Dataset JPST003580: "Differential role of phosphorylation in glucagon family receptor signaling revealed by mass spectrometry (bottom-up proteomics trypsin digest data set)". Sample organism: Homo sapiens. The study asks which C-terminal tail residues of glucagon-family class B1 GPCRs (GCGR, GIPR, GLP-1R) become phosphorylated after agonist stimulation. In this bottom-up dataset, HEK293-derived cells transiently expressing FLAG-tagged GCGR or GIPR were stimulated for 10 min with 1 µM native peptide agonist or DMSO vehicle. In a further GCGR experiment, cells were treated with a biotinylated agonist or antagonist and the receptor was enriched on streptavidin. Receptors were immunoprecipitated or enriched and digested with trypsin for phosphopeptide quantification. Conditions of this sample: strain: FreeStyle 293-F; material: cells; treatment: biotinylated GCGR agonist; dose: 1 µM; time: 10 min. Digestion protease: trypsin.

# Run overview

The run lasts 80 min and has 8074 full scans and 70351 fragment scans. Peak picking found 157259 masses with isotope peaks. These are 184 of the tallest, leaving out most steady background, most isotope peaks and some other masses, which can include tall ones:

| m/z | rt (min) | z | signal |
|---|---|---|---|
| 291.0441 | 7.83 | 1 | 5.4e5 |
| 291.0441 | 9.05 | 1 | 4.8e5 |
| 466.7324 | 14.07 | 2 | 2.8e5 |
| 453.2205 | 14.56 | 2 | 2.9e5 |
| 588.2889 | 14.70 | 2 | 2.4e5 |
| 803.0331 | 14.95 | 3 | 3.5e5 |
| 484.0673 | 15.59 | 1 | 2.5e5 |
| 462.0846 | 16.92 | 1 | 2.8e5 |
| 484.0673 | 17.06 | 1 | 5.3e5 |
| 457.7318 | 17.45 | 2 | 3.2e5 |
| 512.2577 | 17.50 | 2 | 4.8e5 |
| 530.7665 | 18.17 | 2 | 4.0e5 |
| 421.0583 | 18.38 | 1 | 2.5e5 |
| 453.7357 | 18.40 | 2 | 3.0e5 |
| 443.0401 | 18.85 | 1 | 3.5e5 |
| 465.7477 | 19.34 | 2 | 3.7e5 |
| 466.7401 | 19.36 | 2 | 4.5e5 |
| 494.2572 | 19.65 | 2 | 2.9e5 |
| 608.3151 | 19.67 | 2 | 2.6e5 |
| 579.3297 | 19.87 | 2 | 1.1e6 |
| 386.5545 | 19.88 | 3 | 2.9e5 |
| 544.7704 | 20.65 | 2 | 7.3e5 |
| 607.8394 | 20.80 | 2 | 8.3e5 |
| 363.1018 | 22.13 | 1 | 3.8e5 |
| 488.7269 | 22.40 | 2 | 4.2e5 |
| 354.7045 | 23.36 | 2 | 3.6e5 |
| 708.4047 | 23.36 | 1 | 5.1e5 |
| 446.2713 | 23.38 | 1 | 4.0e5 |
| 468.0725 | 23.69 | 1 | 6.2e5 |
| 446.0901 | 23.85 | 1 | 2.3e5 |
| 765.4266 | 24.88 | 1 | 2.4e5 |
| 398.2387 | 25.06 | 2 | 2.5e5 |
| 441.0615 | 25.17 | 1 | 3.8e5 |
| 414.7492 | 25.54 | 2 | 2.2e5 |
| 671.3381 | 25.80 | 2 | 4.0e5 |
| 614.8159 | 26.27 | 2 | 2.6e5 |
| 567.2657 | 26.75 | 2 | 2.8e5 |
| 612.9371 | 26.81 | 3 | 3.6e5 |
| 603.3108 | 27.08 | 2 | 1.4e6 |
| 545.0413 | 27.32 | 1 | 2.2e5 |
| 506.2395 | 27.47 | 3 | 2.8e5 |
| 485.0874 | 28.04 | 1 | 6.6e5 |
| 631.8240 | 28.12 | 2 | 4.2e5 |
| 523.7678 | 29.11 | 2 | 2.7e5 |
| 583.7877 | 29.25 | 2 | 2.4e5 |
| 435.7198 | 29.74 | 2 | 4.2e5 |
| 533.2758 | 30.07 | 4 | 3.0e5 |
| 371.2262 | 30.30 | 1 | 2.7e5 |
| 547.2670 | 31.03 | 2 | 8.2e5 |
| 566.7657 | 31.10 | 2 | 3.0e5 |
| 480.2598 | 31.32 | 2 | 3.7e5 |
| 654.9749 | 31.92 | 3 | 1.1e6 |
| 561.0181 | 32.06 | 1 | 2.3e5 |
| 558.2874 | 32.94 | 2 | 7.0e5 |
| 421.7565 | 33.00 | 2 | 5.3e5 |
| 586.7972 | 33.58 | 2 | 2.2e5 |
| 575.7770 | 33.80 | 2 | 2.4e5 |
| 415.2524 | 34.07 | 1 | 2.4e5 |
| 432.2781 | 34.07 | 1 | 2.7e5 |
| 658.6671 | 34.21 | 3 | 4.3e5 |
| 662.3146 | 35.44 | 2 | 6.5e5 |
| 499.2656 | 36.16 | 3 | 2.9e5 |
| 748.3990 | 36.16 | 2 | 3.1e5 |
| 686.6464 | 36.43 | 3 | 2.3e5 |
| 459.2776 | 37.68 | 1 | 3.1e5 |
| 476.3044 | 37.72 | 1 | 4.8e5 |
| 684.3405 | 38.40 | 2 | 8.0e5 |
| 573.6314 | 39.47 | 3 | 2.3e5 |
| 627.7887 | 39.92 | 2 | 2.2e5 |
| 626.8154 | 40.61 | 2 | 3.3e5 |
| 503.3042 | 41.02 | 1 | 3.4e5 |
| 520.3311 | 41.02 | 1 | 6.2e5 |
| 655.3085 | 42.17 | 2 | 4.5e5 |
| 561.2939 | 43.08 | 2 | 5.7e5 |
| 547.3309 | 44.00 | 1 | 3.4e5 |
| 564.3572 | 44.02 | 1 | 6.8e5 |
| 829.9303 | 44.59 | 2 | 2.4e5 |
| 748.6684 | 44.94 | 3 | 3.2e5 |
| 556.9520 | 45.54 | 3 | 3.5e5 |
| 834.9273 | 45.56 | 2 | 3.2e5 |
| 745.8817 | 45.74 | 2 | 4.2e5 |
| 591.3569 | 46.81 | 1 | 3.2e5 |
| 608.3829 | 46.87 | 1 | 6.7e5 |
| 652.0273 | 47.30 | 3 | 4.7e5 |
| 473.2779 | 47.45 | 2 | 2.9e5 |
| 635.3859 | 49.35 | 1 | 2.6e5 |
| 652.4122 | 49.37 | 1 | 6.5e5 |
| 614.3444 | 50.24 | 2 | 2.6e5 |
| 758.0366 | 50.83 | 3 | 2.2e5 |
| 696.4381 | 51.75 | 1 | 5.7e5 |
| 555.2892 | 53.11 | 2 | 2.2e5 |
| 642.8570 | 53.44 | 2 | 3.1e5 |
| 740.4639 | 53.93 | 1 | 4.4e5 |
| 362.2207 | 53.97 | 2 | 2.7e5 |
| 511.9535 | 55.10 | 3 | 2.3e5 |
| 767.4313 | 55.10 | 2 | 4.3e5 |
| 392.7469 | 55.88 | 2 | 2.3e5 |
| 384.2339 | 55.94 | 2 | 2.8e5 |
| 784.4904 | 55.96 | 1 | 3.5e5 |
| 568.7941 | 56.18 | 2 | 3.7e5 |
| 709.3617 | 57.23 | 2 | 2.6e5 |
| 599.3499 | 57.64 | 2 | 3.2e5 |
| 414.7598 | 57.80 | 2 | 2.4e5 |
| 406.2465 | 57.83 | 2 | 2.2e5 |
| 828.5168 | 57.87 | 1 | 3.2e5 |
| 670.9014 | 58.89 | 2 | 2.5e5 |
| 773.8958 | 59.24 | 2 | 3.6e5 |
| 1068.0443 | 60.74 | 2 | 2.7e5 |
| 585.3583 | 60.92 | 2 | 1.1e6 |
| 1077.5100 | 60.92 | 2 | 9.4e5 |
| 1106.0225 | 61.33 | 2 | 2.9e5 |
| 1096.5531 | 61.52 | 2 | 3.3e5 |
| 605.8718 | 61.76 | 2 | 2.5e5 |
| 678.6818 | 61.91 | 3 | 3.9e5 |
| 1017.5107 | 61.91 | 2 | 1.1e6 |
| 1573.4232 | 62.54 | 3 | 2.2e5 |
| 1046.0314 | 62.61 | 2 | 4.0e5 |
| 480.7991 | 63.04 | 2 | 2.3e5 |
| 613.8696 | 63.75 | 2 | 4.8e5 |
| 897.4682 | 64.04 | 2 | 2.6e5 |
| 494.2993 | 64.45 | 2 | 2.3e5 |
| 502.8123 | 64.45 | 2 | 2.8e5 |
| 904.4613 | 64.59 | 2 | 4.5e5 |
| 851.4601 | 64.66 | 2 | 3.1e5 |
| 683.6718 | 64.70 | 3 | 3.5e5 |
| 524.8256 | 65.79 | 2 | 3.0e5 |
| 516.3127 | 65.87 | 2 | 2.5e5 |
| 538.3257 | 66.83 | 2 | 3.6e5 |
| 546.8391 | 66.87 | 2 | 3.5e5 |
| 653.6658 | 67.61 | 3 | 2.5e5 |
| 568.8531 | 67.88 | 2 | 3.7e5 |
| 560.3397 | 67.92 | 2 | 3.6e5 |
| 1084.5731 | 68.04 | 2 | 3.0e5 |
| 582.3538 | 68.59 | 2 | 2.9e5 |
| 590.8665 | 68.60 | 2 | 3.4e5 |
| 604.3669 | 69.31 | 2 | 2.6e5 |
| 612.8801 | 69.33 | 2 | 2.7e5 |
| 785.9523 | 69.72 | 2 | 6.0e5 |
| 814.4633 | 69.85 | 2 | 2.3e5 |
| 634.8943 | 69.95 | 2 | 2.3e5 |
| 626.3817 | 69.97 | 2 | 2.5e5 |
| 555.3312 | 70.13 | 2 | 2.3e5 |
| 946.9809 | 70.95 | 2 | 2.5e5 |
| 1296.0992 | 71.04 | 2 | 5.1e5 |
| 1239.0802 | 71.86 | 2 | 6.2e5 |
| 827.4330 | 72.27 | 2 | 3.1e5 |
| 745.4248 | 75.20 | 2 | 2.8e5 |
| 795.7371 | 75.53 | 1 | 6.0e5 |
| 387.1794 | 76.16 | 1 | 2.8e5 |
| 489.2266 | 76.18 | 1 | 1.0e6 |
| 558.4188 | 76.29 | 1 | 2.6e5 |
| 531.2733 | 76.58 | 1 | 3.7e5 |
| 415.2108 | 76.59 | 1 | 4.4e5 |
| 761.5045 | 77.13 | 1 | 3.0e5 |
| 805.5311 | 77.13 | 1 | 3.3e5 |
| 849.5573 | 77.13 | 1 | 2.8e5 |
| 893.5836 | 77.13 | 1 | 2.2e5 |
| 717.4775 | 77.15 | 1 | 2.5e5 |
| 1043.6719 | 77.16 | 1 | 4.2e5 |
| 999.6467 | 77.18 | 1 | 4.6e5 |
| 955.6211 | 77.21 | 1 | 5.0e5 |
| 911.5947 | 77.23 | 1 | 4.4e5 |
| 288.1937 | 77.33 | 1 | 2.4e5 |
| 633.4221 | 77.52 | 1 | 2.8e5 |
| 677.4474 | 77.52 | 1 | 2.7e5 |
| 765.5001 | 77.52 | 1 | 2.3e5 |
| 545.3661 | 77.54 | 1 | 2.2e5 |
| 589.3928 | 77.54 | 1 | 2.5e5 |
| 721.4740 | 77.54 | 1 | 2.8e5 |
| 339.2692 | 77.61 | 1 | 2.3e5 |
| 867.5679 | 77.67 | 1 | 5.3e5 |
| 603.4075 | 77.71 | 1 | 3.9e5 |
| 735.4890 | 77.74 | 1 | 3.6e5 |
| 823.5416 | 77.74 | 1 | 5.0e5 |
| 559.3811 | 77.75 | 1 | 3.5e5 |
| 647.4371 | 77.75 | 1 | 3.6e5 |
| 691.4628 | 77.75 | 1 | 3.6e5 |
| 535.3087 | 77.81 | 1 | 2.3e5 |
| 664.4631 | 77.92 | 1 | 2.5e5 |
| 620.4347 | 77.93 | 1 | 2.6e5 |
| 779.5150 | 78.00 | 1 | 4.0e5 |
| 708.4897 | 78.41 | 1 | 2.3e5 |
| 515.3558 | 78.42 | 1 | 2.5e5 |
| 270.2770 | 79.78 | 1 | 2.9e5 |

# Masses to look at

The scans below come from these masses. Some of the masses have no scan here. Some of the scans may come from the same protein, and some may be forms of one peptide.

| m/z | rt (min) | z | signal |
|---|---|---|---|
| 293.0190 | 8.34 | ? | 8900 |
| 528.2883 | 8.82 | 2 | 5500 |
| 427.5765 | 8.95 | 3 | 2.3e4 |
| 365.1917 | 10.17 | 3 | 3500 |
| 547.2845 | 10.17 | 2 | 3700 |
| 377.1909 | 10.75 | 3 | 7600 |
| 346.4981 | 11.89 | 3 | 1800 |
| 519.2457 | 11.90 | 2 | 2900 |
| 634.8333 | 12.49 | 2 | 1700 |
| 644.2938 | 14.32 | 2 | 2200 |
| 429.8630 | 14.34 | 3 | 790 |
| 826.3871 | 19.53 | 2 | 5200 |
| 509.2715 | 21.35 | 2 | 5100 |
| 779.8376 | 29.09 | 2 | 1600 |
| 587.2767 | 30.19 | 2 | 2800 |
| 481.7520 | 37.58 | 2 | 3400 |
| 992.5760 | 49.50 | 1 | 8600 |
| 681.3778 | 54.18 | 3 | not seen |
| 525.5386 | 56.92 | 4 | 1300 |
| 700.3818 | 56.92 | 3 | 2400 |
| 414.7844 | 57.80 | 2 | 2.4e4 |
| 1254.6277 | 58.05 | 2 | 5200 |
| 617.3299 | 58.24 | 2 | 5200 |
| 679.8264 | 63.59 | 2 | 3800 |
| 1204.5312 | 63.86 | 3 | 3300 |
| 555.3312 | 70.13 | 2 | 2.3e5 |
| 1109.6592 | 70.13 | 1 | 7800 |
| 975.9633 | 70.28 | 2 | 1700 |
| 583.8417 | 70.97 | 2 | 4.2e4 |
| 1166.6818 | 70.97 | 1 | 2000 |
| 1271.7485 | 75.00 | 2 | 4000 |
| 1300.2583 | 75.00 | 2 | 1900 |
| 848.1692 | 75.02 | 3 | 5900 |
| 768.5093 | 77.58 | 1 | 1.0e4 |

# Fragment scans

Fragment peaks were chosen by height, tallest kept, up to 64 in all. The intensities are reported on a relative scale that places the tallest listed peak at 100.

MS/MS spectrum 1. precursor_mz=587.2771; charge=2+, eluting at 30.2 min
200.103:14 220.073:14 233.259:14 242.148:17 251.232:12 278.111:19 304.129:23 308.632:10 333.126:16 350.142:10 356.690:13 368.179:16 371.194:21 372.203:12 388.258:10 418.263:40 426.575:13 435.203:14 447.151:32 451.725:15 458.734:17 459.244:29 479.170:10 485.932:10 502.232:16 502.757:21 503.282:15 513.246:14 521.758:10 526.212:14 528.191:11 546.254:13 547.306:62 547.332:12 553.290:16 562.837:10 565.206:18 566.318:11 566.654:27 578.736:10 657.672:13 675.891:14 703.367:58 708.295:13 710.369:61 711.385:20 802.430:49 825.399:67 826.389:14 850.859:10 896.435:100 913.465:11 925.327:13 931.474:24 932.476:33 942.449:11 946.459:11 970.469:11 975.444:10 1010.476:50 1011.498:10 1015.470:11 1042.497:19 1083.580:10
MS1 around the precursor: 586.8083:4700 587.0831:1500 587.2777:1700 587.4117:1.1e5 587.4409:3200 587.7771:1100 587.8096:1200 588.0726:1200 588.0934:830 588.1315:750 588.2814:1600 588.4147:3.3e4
Candidates, best first:
* YNADYELSAK (prob. 0.99)
Protein: Metaxin-3 (MTX3, Q5HYI7)
Fragment ions: 418.263 is y(4)+; 547.306 is y(5)+; 710.369 is y(6)+; 825.399 is y(7)+; 896.435 is y(8)+; 1010.476 is y(9)+; 278.111 is b(2)+; 447.151 is b(4)-NH3+

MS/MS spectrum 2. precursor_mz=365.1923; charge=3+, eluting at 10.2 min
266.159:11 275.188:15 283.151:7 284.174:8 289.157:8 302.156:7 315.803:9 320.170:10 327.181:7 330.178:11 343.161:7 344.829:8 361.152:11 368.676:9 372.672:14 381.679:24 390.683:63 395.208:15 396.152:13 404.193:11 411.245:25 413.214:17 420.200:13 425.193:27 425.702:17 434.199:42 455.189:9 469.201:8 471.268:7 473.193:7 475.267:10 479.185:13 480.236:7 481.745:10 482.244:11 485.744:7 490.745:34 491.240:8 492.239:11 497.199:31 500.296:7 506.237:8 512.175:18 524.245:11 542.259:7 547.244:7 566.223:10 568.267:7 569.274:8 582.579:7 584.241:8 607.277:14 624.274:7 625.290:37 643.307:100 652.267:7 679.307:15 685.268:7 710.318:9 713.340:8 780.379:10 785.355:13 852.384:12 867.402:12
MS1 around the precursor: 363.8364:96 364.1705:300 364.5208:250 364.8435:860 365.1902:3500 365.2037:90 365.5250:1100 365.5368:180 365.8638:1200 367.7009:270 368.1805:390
Candidates, best first:
* ILSHTEEHK (prob. 0.99)
Protein: Very-long-chain (3R)-3-hydroxyacyl-CoA dehydratase 2 (HACD2, Q6Y1H2)
Fragment ions: 284.174 is y(2)+; 413.214 is y(3)+; 542.259 is y(4)+; 643.307 is y(5)+; 780.379 is y(6)+; 390.683 is y(6)++; 867.402 is y(7)+; 434.199 is y(7)++; 490.745 is y(8)++; 266.159 is y(2)-H2O+; 395.208 is y(3)-H2O+; 524.245 is y(4)-H2O+; 625.290 is y(5)-H2O+; 381.679 is y(6)-H2O++; 425.193 is y(7)-H2O++; 481.745 is y(8)-H2O++; 396.152 is int. EEH; 455.189 is int. SHTE; 497.199 is int. HTEE; 482.244 is y(8)-H2O++ isotope

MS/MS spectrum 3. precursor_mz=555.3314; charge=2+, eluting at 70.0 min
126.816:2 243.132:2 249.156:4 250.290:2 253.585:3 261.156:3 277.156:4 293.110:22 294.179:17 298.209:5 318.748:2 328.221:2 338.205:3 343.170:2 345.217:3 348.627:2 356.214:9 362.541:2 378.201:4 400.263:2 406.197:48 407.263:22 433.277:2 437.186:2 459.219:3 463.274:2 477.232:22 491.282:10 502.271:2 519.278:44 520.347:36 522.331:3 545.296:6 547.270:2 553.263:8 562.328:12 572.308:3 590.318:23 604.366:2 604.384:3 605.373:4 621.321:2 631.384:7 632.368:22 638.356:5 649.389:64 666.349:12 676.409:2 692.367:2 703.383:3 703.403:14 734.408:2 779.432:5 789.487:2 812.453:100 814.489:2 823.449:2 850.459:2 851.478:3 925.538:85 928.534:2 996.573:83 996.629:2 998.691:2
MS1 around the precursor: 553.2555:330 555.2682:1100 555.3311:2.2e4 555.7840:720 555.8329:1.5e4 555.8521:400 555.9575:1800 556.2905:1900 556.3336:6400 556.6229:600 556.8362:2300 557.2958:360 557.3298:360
Candidates, best first:
* IAIYELLFK (prob. 0.99)
Protein: Small ribosomal subunit protein eS10 (RPS10, P46783)
Fragment ions: 294.179 is y(2)+; 407.263 is y(3)+; 520.347 is y(4)+; 649.389 is y(5)+; 812.453 is y(6)+; 925.538 is y(7)+; 463.274 is y(7)++; 996.573 is y(8)+; 298.209 is b(3)+; 590.318 is b(5)+; 703.403 is b(6)+; 277.156 is y(2)-NH3+; 631.384 is y(5)-H2O+; 632.368 is y(5)-NH3+; 572.308 is b(5)-H2O+; 243.132 is int. EL; 293.110 is int. YE; 338.205 is int. ELL-H2O; 356.214 is int. ELL; 406.197 is int. IYE; 477.232 is int. AIYE; 519.278 is int. IYEL

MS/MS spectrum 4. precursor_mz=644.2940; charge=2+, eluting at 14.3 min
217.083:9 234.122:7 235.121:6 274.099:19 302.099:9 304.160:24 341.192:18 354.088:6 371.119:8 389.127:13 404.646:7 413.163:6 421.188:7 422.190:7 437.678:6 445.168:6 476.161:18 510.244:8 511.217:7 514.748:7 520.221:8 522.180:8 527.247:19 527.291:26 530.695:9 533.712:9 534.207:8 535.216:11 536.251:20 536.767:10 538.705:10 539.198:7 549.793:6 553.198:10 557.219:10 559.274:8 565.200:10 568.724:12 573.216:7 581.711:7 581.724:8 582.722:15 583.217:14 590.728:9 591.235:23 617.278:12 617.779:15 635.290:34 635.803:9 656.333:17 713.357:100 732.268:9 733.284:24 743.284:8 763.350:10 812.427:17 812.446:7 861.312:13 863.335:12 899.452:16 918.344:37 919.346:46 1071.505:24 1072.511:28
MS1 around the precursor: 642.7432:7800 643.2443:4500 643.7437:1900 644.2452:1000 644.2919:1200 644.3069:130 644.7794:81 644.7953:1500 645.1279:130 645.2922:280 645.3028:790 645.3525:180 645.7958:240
Candidates, best first:
* SEGDSVGESVHGK (prob. 0.99)
Protein: Protein RER1 (RER1, O15258)
Fragment ions: 341.192 is y(3)+; 527.291 is y(5)+; 656.333 is y(6)+; 713.357 is y(7)+; 812.427 is y(8)+; 899.452 is y(9)+; 1071.505 is y(11)+; 536.251 is y(11)++; 217.083 is b(2)+; 274.099 is b(3)+; 389.127 is b(4)+; 476.161 is b(5)+; 527.247 is y(11)-H2O++; 371.119 is b(4)-H2O+; 557.219 is b(6)-H2O+; 743.284 is b(8)-H2O+; 635.290 is parent-H2O++; 302.099 is int. EGD; 1072.511 is y(11)+ isotope

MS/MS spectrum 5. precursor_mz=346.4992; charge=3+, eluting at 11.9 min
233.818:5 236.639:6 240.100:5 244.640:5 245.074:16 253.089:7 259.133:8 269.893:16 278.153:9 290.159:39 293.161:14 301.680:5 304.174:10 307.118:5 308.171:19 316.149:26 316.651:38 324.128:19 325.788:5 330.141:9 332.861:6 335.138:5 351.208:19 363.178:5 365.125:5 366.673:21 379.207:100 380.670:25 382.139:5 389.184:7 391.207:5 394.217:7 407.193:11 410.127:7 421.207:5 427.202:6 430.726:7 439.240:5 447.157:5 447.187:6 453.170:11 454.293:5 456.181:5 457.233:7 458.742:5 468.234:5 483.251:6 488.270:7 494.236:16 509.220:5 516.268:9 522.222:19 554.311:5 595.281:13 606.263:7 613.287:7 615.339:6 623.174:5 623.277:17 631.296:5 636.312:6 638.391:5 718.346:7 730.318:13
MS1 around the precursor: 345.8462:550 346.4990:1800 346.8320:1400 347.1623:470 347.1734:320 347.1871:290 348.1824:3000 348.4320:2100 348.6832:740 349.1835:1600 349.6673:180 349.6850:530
Candidates, best first:
* HGLAHDEMK (prob. 0.99)
Protein: Thyroid hormone receptor-associated protein 3 (THRAP3, Q9Y2W1)
Fragment ions: 278.153 is y(2)+; 407.193 is y(3)+; 522.222 is y(4)+; 330.141 is y(5)++; 730.318 is y(6)+; 308.171 is b(3)+; 379.207 is b(4)+; 516.268 is b(5)+; 631.296 is b(6)+; 316.149 is b(6)++; 380.670 is b(7)++; 389.184 is y(3)-H2O+; 290.159 is b(3)-H2O+; 613.287 is b(6)-H2O+; 488.270 is a(5)+; 245.074 is int. DE; 324.128 is int. AHD; 453.170 is int. AHDE

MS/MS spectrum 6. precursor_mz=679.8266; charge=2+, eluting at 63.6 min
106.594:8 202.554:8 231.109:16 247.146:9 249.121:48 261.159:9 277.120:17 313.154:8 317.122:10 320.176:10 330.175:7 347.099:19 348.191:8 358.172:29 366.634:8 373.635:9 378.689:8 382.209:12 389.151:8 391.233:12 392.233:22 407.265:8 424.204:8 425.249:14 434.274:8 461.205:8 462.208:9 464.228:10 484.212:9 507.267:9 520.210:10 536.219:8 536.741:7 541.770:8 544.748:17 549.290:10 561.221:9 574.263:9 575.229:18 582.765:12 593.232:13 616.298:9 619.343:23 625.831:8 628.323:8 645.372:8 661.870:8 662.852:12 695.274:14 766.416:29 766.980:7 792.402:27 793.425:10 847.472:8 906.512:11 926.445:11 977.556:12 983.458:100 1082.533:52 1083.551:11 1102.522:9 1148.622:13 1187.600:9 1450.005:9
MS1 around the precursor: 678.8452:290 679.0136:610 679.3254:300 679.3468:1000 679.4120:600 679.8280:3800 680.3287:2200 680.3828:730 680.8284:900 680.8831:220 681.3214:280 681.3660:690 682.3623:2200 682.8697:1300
Candidates, best first:
* EFVGC[Carbamidomethyl]FIDFPK (prob. 0.99)
Protein: Enoyl-CoA delta isomerase 2 (ECI2, O75521)
Fragment ions: 391.233 is y(3)+; 619.343 is y(5)+; 766.416 is y(6)+; 926.445 is y(7)+; 983.458 is y(8)+; 1082.533 is y(9)+; 541.770 is y(9)++; 277.120 is b(2)+; 593.232 is b(5)+; 358.172 is b(3)-H2O+; 575.229 is b(5)-H2O+; 249.121 is a(2)+; 348.191 is a(3)+; 247.146 is int. FV; 261.159 is int. FI; 536.219 is int. C[Carbamidomethyl]FID

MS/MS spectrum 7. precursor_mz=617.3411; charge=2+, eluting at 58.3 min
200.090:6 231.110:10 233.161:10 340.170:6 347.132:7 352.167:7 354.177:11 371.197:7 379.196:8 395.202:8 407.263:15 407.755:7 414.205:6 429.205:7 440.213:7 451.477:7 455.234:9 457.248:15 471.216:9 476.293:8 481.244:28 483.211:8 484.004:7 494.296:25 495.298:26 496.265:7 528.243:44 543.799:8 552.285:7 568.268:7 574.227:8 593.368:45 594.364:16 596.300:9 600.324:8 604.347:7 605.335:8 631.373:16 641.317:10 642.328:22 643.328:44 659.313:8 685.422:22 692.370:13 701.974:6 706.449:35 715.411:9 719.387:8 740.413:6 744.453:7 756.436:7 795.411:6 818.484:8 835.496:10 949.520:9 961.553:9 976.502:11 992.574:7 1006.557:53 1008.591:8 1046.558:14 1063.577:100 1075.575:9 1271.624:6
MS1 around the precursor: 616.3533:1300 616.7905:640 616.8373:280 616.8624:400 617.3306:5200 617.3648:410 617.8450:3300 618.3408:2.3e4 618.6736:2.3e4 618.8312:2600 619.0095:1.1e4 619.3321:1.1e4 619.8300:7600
Candidates, best first: none found

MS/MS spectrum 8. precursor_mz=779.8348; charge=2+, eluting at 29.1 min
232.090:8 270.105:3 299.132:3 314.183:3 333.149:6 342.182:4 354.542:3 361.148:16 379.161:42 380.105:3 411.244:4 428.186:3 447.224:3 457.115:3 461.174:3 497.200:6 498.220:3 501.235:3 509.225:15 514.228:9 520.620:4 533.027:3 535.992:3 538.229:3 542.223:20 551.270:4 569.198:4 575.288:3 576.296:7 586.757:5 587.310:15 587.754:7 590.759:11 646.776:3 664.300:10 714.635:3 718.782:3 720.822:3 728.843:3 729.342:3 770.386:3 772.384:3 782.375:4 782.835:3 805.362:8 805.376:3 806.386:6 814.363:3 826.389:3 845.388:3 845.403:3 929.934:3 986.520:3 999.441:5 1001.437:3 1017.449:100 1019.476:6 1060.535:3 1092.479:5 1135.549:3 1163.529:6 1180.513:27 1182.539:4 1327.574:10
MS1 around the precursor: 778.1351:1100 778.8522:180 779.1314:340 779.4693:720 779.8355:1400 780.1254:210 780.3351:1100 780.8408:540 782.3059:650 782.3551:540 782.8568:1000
Candidates, best first:
* [Carbamidomethyl]-SSFYPDGGDQETAK (prob. 0.40)
Protein: Bcl-2-associated transcription factor 1 (BCLAF1, Q9NYF8), if the peptide is right
Fragment ions: 576.296 is y(5)+; 805.362 is y(8)+; 1017.449 is y(10)+; 509.225 is y(10)++; 1180.513 is y(11)+; 590.759 is y(11)++; 1327.574 is y(12)+; 664.300 is y(12)++; 232.090 is b(2)+; 379.161 is b(3)+; 542.223 is b(4)+; 999.441 is y(10)-H2O+; 361.148 is b(3)-H2O+; 514.228 is a(4)+; 270.105 is int. PDG

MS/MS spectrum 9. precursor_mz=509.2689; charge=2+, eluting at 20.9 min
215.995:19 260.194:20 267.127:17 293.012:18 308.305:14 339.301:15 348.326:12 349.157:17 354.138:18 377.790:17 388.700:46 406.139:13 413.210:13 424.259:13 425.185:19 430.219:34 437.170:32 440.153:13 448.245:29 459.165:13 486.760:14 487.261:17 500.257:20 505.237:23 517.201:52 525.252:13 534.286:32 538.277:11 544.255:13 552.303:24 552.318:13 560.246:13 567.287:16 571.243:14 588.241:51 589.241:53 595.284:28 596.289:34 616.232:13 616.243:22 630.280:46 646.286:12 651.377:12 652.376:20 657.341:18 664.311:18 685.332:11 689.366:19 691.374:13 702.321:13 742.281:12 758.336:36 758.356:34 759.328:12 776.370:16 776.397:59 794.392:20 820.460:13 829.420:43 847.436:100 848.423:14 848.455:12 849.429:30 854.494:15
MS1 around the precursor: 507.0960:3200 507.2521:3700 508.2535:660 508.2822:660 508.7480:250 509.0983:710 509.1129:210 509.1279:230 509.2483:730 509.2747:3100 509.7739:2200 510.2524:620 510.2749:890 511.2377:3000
Candidates, best first:
* [Carbamidomethyl]-LASHEYLK (prob. 0.85)
Protein: Lactadherin (MFGE8, Q08431)
Fragment ions: 260.194 is y(2)+; 552.303 is y(4)+; 689.366 is y(5)+; 776.397 is y(6)+; 388.700 is y(6)++; 847.436 is y(7)+; 595.284 is b(5)+; 758.356 is b(6)+; 534.286 is y(4)-H2O+; 829.420 is y(7)-H2O+; 567.287 is a(5)+; 500.257 is parent-H2O++

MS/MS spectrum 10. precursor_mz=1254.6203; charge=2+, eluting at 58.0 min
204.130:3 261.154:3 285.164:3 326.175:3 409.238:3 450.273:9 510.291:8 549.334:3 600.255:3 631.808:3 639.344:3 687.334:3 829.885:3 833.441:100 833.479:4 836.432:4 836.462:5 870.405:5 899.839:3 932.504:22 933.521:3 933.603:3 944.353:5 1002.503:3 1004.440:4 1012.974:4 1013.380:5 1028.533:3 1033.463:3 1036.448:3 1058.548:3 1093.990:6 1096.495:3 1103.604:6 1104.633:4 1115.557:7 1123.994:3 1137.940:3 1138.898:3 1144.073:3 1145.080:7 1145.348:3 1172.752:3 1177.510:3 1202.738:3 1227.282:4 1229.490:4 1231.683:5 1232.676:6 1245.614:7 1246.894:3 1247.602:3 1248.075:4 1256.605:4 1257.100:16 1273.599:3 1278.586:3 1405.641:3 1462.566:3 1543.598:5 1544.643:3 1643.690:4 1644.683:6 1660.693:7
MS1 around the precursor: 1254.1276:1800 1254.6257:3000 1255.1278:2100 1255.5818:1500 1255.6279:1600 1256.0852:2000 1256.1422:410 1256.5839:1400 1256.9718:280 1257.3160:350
Candidates, best first:
* YGGPPPDSVYSGVQPGIGTEVFVGK at M+1 (prob. 0.80)
Protein: Heterogeneous nuclear ribonucleoprotein R (HNRNPR, O43390), if the peptide is right
Fragment ions: 204.130 is y(2)+; 450.273 is y(4)+; 549.334 is y(5)+; 836.462 is y(8)+; 1103.604 is y(11)+; 1231.683 is y(12)+; 1115.557 is y(22)++; 1144.073 is y(23)++; 870.405 is b(9)+; 1033.463 is b(10)+; 1177.510 is b(12)+; 932.504 is y(9)-NH3+; 1058.548 is y(21)-NH3++; 1245.614 is parent-NH3++; 1232.676 is y(12)+ isotope

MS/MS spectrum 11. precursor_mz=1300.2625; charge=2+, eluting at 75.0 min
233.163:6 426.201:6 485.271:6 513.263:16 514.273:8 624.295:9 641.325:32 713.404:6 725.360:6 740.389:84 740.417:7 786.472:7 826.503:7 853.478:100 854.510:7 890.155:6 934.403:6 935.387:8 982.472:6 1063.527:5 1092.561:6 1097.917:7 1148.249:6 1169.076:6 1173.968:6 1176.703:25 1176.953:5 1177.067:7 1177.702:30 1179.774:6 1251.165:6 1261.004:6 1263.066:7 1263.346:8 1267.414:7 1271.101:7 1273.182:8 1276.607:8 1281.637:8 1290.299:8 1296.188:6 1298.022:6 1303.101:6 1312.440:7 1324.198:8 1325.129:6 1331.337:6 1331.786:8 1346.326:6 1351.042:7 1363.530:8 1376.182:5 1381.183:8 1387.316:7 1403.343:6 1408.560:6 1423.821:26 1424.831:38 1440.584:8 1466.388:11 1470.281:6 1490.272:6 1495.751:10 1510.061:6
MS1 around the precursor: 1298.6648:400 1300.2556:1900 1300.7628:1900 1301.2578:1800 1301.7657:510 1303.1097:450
Candidates, best first:
* [Carbamidomethyl]-GIEGVQVIPLIPGAGEIIIADNIIK (prob. 0.40)
Protein: ATP-binding cassette sub-family D member 3 (ABCD3, P28288), if the peptide is right
Fragment ions: 786.472 is y(7)+; 1423.821 is y(14)+; 513.263 is b(5)+; 641.325 is b(6)+; 740.389 is b(7)+; 853.478 is b(8)+; 1176.703 is b(11)+; 1177.702 is y(23)-H2O++; 624.295 is b(6)-NH3+; 485.271 is a(5)+; 1424.831 is y(14)+ isotope

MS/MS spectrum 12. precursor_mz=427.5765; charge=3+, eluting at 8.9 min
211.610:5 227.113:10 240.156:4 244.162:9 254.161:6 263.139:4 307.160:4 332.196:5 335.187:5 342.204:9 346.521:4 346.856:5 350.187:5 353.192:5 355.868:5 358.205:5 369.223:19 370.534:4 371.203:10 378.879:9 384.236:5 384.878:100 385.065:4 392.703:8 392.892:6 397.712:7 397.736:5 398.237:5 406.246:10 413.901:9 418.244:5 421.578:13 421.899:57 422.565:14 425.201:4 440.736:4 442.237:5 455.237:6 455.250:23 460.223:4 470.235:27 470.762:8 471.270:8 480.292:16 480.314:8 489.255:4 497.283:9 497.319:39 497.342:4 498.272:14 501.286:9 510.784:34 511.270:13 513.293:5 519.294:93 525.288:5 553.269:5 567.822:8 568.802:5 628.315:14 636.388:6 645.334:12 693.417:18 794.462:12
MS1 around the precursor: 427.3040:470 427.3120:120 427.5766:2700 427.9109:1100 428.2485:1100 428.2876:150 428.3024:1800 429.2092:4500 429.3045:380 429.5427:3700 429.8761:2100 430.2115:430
Candidates, best first:
* SRPETGRPRPK (prob. 0.99)
Protein: Small ribosomal subunit protein eS10 (RPS10, P46783) (or a close relative)
Fragment ions: 244.162 is y(2)+; 497.319 is y(4)+; 406.246 is y(7)++; 470.762 is y(8)++; 519.294 is y(9)++; 470.235 is b(4)+; 628.315 is b(6)+; 392.703 is b(7)++; 480.292 is y(4)-NH3+; 636.388 is y(5)-NH3+; 693.417 is y(6)-NH3+; 794.462 is y(7)-NH3+; 397.736 is y(7)-NH3++; 510.784 is y(9)-NH3++; 227.113 is b(2)-NH3+; 553.269 is b(5)-H2O+; 442.237 is a(4)+; 421.578 is parent-H2O+++; 421.899 is parent-NH3+++; 254.161 is int. RP

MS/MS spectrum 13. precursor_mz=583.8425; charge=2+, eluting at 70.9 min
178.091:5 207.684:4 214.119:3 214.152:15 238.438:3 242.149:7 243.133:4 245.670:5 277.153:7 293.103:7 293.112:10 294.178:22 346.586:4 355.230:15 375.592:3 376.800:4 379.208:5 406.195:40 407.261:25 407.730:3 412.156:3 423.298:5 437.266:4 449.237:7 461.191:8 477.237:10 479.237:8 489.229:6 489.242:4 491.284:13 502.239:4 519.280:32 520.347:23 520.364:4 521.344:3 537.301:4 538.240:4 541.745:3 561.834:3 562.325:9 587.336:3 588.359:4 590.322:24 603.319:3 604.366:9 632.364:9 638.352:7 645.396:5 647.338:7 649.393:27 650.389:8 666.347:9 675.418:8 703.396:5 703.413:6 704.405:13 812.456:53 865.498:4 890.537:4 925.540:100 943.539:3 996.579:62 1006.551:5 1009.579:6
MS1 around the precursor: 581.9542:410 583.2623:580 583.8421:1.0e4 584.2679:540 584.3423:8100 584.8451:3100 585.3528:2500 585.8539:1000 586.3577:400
Compared with scan 3, this peptide measures about 57.02 Da heavier. Shared peaks include scan 3's y(2)+, y(3)+, y(4)+, y(5)+, y(6)+, y(7)+ and y(8)+. Shifted by that mass: scan 3's b(3)+ to 355.230, b(5)+ to 647.338.
Candidates, best first:
* [Carbamidomethyl]-IAIYELLFK (prob. 0.85)
Protein: Small ribosomal subunit protein eS10 (RPS10, P46783)
Fragment ions: 294.178 is y(2)+; 407.261 is y(3)+; 520.347 is y(4)+; 649.393 is y(5)+; 812.456 is y(6)+; 925.540 is y(7)+; 996.579 is y(8)+; 242.149 is b(2)+; 355.230 is b(3)+; 647.338 is b(5)+; 277.153 is y(2)-NH3+; 632.364 is y(5)-NH3+; 214.152 is a(2)+; 243.133 is int. EL; 293.112 is int. YE; 406.195 is int. IYE; 519.280 is int. IYEL

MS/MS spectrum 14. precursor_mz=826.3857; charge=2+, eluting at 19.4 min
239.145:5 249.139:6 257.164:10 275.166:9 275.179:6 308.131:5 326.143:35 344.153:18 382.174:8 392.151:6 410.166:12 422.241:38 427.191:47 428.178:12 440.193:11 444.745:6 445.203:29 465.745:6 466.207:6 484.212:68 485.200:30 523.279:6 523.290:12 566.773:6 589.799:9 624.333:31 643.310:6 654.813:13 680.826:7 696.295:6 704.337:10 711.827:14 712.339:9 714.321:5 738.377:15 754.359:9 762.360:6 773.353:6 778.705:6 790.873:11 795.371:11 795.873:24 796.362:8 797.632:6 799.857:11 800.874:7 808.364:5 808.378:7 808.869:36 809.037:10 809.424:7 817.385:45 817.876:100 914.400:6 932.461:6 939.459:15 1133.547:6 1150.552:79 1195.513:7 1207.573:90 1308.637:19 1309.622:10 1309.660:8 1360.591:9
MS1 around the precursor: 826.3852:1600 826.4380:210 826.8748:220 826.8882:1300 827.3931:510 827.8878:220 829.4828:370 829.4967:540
Candidates, best first:
* AGTNTGPNNSNTTFQK (prob. 0.99)
Protein: Bcl-2-associated transcription factor 1 (BCLAF1, Q9NYF8)
Fragment ions: 275.166 is y(2)+; 422.241 is y(3)+; 523.290 is y(4)+; 624.333 is y(5)+; 738.377 is y(6)+; 939.459 is y(8)+; 1150.552 is y(10)+; 1207.573 is y(11)+; 1308.637 is y(12)+; 654.813 is y(12)++; 711.827 is y(13)++; 762.360 is y(14)++; 790.873 is y(15)++; 344.153 is b(4)+; 445.203 is b(5)+; 914.400 is b(10)+; 257.164 is y(2)-H2O+; 808.378 is y(7)-NH3+; 566.773 is y(10)-H2O++; 326.143 is b(4)-H2O+; 427.191 is b(5)-H2O+; 428.178 is b(5)-NH3+; 484.212 is b(6)-H2O+; 485.200 is b(6)-NH3+; 696.295 is b(8)-NH3+; 1360.591 is b(14)-NH3+; 817.385 is parent-H2O++; 817.876 is parent-NH3++

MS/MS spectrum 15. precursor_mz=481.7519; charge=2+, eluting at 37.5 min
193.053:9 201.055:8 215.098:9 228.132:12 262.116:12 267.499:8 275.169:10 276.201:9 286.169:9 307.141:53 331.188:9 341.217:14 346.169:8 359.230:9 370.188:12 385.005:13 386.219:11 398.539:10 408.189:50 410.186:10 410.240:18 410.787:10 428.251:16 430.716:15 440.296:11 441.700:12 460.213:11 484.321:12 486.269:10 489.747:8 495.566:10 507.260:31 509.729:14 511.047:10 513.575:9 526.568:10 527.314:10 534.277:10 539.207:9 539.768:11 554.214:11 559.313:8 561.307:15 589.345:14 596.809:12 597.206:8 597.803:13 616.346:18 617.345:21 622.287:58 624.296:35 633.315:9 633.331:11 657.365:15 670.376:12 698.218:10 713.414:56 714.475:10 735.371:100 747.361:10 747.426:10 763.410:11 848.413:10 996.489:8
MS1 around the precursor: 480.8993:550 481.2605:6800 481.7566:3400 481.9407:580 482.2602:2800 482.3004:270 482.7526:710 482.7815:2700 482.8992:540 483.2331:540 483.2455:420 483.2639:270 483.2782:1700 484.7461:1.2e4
Candidates, best first:
* [Carbamidomethyl]-GLLDVTC[Carbamidomethyl]K (prob. 0.70)
Protein: S-phase kinase-associated protein 1 (SKP1, P63208), if the peptide is right
Fragment ions: 307.141 is y(2)+; 408.189 is y(3)+; 507.260 is y(4)+; 622.287 is y(5)+; 735.371 is y(6)+; 228.132 is b(2)+; 341.217 is b(3)+

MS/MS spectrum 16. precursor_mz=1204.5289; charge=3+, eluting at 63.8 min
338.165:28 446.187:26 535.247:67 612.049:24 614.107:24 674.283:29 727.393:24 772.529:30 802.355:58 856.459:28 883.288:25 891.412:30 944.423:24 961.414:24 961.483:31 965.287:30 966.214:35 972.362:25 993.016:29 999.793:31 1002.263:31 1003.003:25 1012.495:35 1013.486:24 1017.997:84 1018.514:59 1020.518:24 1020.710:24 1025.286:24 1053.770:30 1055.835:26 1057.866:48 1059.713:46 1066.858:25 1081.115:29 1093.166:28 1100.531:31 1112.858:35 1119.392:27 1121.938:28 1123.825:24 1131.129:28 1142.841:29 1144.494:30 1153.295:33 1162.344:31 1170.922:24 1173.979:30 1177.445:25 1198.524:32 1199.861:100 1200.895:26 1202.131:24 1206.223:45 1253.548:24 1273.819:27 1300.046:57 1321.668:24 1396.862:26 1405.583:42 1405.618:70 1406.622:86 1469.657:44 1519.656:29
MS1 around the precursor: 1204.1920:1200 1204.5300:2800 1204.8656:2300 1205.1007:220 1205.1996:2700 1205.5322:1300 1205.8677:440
Candidates, best first:
* TSEQLDQPISAC[Carbamidomethyl]C[Carbamidomethyl]FNHN[Deamidated]GNIFAYASSYDWSK (prob. 0.30)
* TSEQLDQPISAC[Carbamidomethyl]C[Carbamidomethyl]FN[Deamidated]HNGNIFAYASSYDWSK (prob. 0.05)
* TSEQLDQPISAC[Carbamidomethyl]C[Carbamidomethyl]FNHNGNIFAYASSYDWSK at M+1 (prob. 0.05)
* TSEQLDQPISAC[Carbamidomethyl]C[Carbamidomethyl]FNHNGN[Deamidated]IFAYASSYDWSK (prob. 0.05)
Protein: mRNA export factor RAE1 (RAE1, P78406), if the peptide is right
Fragment ions for the first candidate: 535.247 is y(4)+; 1405.618 is y(24)++; 1469.657 is y(25)++; 446.187 is b(4)+; 802.355 is b(7)+; 1012.495 is b(9)+; 1144.494 is b(20)++; 1253.548 is b(22)++; 1405.583 is b(25)-NH3++; 1198.524 is parent-H2O+++

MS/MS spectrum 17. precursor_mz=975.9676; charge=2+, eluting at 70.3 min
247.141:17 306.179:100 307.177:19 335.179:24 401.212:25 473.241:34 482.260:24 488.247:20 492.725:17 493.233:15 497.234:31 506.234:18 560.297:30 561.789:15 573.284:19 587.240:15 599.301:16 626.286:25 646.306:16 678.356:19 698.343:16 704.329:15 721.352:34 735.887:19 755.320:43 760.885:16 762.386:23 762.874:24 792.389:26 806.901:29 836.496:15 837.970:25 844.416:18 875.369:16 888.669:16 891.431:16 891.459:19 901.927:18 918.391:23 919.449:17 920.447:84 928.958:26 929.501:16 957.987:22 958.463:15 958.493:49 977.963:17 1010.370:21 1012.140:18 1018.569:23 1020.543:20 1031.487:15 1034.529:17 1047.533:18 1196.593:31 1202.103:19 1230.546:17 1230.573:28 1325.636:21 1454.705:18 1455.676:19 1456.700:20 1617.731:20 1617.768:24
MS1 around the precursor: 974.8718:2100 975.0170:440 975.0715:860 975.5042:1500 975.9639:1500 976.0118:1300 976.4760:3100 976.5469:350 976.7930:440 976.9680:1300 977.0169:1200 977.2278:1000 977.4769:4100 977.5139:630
Candidates, best first:
* [Carbamidomethyl]-YLYEEYLQAFTYYK (prob. 0.75)
Protein: ATP-binding cassette sub-family D member 3 (ABCD3, P28288), if the peptide is right
Fragment ions: 473.241 is y(3)+; 721.352 is y(5)+; 792.389 is y(6)+; 920.447 is y(7)+; 1196.593 is y(9)+; 1325.636 is y(10)+; 1454.705 is y(11)+; 1617.731 is y(12)+; 497.234 is b(3)+; 626.286 is b(4)+; 755.320 is b(5)+; 918.391 is b(6)+; 1031.487 is b(7)+; 1230.573 is b(9)+; 704.329 is y(5)-NH3+; 306.179 is a(2)+

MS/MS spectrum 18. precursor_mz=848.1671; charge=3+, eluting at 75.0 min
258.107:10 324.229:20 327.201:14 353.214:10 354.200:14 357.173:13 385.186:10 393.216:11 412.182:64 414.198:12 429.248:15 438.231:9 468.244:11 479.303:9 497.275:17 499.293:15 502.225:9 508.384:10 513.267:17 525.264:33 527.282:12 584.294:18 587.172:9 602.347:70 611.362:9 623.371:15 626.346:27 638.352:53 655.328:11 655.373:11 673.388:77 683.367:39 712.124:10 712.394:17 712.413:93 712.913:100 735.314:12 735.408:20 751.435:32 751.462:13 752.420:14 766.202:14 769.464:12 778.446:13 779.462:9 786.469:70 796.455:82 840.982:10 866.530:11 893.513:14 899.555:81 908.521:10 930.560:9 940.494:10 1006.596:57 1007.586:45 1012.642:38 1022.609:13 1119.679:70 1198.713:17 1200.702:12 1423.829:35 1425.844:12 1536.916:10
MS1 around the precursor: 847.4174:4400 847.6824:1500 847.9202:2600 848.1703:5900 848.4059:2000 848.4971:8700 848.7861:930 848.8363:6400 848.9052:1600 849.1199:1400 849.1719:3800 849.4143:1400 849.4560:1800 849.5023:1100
Candidates, best first:
* GIEGVQVIPLIPGAGEIIIADNIIK (prob. 0.99)
Protein: ATP-binding cassette sub-family D member 3 (ABCD3, P28288)
Fragment ions: 602.347 is y(5)+; 673.388 is y(6)+; 786.469 is y(7)+; 899.555 is y(8)+; 1012.642 is y(9)+; 1198.713 is y(11)+; 1423.829 is y(14)+; 712.413 is y(14)++; 1536.916 is y(15)+; 930.560 is y(18)++; 357.173 is b(4)+; 584.294 is b(6)+; 683.367 is b(7)+; 796.455 is b(8)+; 893.513 is b(9)+; 1006.596 is b(10)+; 1119.679 is b(11)+; 655.373 is y(6)-H2O+; 438.231 is b(5)-H2O+; 778.446 is b(8)-H2O+; 258.107 is int. AGE; 324.229 is int. IPL; 327.201 is int. VQV; 412.182 is int. PGAGE; 414.198 is int. EGVQ; 525.264 is int. PGAGEI; 712.913 is y(14)++ isotope

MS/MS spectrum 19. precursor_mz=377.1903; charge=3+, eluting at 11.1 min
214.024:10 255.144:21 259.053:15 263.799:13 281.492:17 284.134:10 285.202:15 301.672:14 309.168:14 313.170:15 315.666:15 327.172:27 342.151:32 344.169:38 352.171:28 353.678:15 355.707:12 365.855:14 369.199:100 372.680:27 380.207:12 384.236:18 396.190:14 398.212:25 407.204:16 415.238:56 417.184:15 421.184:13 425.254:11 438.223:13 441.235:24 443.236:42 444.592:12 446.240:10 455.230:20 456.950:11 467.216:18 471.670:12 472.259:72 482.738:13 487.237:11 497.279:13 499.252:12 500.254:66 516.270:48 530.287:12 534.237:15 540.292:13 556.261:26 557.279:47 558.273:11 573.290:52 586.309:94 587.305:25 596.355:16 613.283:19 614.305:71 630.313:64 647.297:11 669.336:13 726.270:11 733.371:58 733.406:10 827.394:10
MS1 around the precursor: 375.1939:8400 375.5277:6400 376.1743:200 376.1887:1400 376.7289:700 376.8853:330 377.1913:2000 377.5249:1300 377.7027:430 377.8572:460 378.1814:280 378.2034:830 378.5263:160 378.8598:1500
Candidates, best first:
* [Gln->pyro-Glu]-QAFLAETPRGG (prob. 0.35)
Protein: SNRPN upstream reading frame protein (SNURF, Q9Y675), if the peptide is right
Fragment ions: 344.169 is y(7)++; 443.236 is b(4)+; 499.252 is b(9)++; 669.336 is y(7)-H2O+

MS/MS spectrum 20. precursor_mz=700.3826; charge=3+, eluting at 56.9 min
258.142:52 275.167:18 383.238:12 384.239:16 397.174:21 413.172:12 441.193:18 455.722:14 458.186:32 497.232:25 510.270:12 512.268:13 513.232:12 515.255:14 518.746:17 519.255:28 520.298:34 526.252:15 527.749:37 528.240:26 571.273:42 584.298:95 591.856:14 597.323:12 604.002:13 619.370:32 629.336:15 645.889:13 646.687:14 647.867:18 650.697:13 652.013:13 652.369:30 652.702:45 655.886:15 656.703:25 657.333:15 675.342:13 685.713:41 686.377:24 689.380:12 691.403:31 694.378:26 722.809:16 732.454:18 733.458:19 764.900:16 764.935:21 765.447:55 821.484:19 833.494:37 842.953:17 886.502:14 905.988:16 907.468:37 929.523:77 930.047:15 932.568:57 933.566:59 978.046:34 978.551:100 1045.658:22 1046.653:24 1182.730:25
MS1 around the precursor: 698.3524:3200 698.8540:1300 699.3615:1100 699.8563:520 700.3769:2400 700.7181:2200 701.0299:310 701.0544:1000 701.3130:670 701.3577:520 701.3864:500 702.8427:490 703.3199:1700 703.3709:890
Candidates, best first:
* [Carbamidomethyl]-SPSELFAQHIVTIVHHVK (prob. 0.85)
Protein: Thyroid hormone receptor-associated protein 3 (THRAP3, Q9Y2W1)
Fragment ions: 383.238 is y(3)+; 520.298 is y(4)+; 619.370 is y(5)+; 732.454 is y(6)+; 833.494 is y(7)+; 932.568 is y(8)+; 1045.658 is y(9)+; 1182.730 is y(10)+; 591.856 is y(10)++; 655.886 is y(11)++; 691.403 is y(12)++; 764.935 is y(13)++; 821.484 is y(14)++; 929.523 is y(16)++; 978.046 is y(17)++; 652.369 is y(17)+++; 458.186 is b(4)+; 571.273 is b(5)+; 527.749 is b(9)++; 584.298 is b(10)++; 518.746 is b(9)-H2O++; 675.342 is b(12)-H2O++; 694.378 is parent-H2O+++; 652.702 is y(17)+++ isotope; 933.566 is y(8)+ isotope; 1046.653 is y(9)+ isotope

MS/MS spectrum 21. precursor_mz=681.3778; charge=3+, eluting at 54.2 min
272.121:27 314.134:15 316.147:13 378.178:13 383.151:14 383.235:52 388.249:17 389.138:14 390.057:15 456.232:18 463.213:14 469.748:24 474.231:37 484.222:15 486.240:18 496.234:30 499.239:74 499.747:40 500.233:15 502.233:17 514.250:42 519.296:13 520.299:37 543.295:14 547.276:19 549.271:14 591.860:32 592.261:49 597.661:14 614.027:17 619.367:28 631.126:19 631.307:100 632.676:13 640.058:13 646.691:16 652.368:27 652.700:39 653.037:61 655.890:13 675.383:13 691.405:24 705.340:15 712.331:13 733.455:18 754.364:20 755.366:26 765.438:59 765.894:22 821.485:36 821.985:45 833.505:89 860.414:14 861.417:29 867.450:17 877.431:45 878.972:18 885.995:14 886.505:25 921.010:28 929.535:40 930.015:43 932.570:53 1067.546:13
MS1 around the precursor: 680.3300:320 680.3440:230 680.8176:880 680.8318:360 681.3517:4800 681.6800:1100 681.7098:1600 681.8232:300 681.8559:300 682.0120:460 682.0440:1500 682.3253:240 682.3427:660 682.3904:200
Against scan 20, the neutral mass is about 57.01 Da lighter. Recurring here: scan 20's y(7)+, y(8)+, y(10)++, y(11)++, y(12)++, y(14)++, y(16)++ and y(17)+++. Moved by the same mass, divided by the ion's charge: that scan's b(5)+ to 514.250, b(9)++ to 499.239.
Candidates, best first:
* SPSELFAQHIVTIVHHVK (prob. 0.99)
Protein: Thyroid hormone receptor-associated protein 3 (THRAP3, Q9Y2W1)
Fragment ions: 383.235 is y(3)+; 520.299 is y(4)+; 619.367 is y(5)+; 833.505 is y(7)+; 932.570 is y(8)+; 591.860 is y(10)++; 655.890 is y(11)++; 691.405 is y(12)++; 821.485 is y(14)++; 885.995 is y(15)++; 929.535 is y(16)++; 652.368 is y(17)+++; 272.121 is b(3)+; 514.250 is b(5)+; 860.414 is b(8)+; 499.239 is b(9)++; 921.010 is y(16)-NH3++; 383.151 is b(4)-H2O+; 496.234 is b(5)-H2O+; 547.276 is b(10)-NH3++; 675.383 is parent-H2O+++; 314.134 is int. PSE; 652.700 is y(17)+++ isotope; 653.037 is y(17)+++ 2nd isotope; 821.985 is y(14)++ isotope; 886.505 is y(15)++ isotope

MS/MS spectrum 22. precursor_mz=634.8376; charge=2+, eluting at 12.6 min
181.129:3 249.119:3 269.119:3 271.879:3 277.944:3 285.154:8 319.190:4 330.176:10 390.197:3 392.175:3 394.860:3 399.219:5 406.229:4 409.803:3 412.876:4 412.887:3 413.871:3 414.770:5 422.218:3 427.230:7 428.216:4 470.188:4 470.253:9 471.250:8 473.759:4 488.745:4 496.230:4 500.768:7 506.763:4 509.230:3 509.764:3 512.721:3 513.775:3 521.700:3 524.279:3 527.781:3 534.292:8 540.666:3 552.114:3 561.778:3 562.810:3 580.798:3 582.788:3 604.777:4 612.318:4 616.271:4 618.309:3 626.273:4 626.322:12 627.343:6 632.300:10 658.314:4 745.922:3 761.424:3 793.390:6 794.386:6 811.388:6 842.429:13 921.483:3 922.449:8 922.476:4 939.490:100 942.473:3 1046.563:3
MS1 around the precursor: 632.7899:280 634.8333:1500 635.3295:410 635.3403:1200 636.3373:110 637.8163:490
Candidates, best first:
* [Carbamidomethyl]-SGKPPLQNNEK (prob. 0.85)
Protein: ATP-binding cassette sub-family D member 3 (ABCD3, P28288)
Fragment ions: 390.197 is y(3)+; 632.300 is y(5)+; 842.429 is y(7)+; 939.490 is y(8)+; 470.253 is y(8)++; 534.292 is y(9)++; 562.810 is y(10)++; 330.176 is b(3)+; 427.230 is b(4)+; 524.279 is b(5)+; 319.190 is b(6)++; 561.778 is b(10)++; 921.483 is y(8)-H2O+; 922.476 is y(8)-NH3+; 488.745 is b(9)-NH3++; 626.322 is parent-NH3++

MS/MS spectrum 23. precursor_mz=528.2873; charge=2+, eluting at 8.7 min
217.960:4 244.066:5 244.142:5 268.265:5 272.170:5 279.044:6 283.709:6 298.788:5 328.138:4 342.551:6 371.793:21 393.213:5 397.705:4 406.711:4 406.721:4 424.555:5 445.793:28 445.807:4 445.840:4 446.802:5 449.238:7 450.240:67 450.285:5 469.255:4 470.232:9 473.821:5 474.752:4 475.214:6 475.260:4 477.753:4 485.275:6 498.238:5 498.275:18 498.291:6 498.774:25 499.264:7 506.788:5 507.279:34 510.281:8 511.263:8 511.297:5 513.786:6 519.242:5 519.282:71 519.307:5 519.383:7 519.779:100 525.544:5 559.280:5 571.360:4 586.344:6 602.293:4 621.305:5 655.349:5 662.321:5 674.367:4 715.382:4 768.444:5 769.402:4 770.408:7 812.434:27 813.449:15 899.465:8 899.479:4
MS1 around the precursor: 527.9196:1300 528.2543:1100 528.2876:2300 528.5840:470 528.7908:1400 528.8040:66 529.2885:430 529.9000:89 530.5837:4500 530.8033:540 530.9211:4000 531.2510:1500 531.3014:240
Candidates, best first:
* SRPETGRPR (prob. 0.40)
Protein: Small ribosomal subunit protein eS10 (RPS10, P46783) (or a close relative), if the peptide is right
Fragment ions: 272.170 is y(2)+; 586.344 is y(5)+; 715.382 is y(6)+; 812.434 is y(7)+; 406.721 is y(7)++; 244.142 is b(2)+; 470.232 is b(4)+; 519.282 is parent-H2O++; 519.779 is parent-NH3++

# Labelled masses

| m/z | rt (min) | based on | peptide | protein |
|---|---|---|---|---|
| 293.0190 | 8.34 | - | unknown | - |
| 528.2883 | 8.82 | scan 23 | SRPETGRPR (only a guess) | RPS10 (or a close relative), if the peptide is right |
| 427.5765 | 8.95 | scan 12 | SRPETGRPRPK | RPS10 (or a close relative) |
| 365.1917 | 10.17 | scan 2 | ILSHTEEHK | HACD2 |
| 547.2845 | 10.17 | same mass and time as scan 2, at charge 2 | ILSHTEEHK | HACD2 |
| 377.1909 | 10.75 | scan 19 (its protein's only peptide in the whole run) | [Gln->pyro-Glu]-QAFLAETPRGG (only a guess) | SNURF, if the peptide is right (rests on one peptide) |
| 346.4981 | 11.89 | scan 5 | HGLAHDEMK | THRAP3 |
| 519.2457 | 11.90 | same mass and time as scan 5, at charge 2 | HGLAHDEMK | THRAP3 |
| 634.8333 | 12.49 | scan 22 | [Carbamidomethyl]-SGKPPLQNNEK | ABCD3 |
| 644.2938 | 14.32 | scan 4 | SEGDSVGESVHGK | RER1 |
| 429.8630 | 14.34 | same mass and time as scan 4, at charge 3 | SEGDSVGESVHGK | RER1 |
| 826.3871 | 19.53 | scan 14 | AGTNTGPNNSNTTFQK | BCLAF1 |
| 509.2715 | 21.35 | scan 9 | [Carbamidomethyl]-LASHEYLK | MFGE8 |
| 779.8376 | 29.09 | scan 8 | [Carbamidomethyl]-SSFYPDGGDQETAK (only a guess) | BCLAF1, if the peptide is right |
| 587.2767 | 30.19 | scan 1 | YNADYELSAK | MTX3 |
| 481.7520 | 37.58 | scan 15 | [Carbamidomethyl]-GLLDVTC[Carbamidomethyl]K (uncertain) | SKP1, if the peptide is right |
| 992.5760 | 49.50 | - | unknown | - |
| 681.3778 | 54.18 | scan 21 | SPSELFAQHIVTIVHHVK | THRAP3 |
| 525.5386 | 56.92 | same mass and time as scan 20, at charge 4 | [Carbamidomethyl]-SPSELFAQHIVTIVHHVK | THRAP3 |
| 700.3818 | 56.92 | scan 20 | [Carbamidomethyl]-SPSELFAQHIVTIVHHVK | THRAP3 |
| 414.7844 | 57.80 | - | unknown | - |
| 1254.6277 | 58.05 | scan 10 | YGGPPPDSVYSGVQPGIGTEVFVGK at M+1 (uncertain) | HNRNPR, if the peptide is right |
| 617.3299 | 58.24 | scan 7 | unknown | - |
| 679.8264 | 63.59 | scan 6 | EFVGC[Carbamidomethyl]FIDFPK | ECI2 |
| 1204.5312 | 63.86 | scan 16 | TSEQLDQPISAC[Carbamidomethyl]C[Carbamidomethyl]FNHN[Deamidated]GNIFAYASSYDWSK (only a guess) | RAE1, if the peptide is right |
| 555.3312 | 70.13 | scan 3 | IAIYELLFK | RPS10 |
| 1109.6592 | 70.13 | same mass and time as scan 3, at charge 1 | IAIYELLFK | RPS10 |
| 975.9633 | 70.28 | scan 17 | [Carbamidomethyl]-YLYEEYLQAFTYYK (uncertain) | ABCD3, if the peptide is right |
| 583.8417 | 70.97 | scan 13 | [Carbamidomethyl]-IAIYELLFK | RPS10 |
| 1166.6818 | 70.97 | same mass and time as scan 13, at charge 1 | [Carbamidomethyl]-IAIYELLFK | RPS10 |
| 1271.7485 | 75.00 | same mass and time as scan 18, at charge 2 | GIEGVQVIPLIPGAGEIIIADNIIK | ABCD3 |
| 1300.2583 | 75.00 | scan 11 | [Carbamidomethyl]-GIEGVQVIPLIPGAGEIIIADNIIK (only a guess) | ABCD3, if the peptide is right |
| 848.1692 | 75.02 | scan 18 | GIEGVQVIPLIPGAGEIIIADNIIK | ABCD3 |
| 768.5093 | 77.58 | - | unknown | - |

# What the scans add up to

- Scans 3, 12 and 13: 2 peptides of Small ribosomal subunit protein eS10 (RPS10, P46783). These scans cover residues 9-17 and 97-107 of its 165 residues. 1 of the peptides could also come from a close relative. Scan 23 may belong here too.
- Scans 5, 20 and 21: 2 peptides of Thyroid hormone receptor-associated protein 3 (THRAP3, Q9Y2W1). These scans cover residues 622-639 and 689-697 of its 955 residues.
- Scans 18 and 22: 2 peptides of ATP-binding cassette sub-family D member 3 (ABCD3, P28288). These scans cover residues 40-50 and 417-441 of its 659 residues. Scans 11 and 17 may belong here too.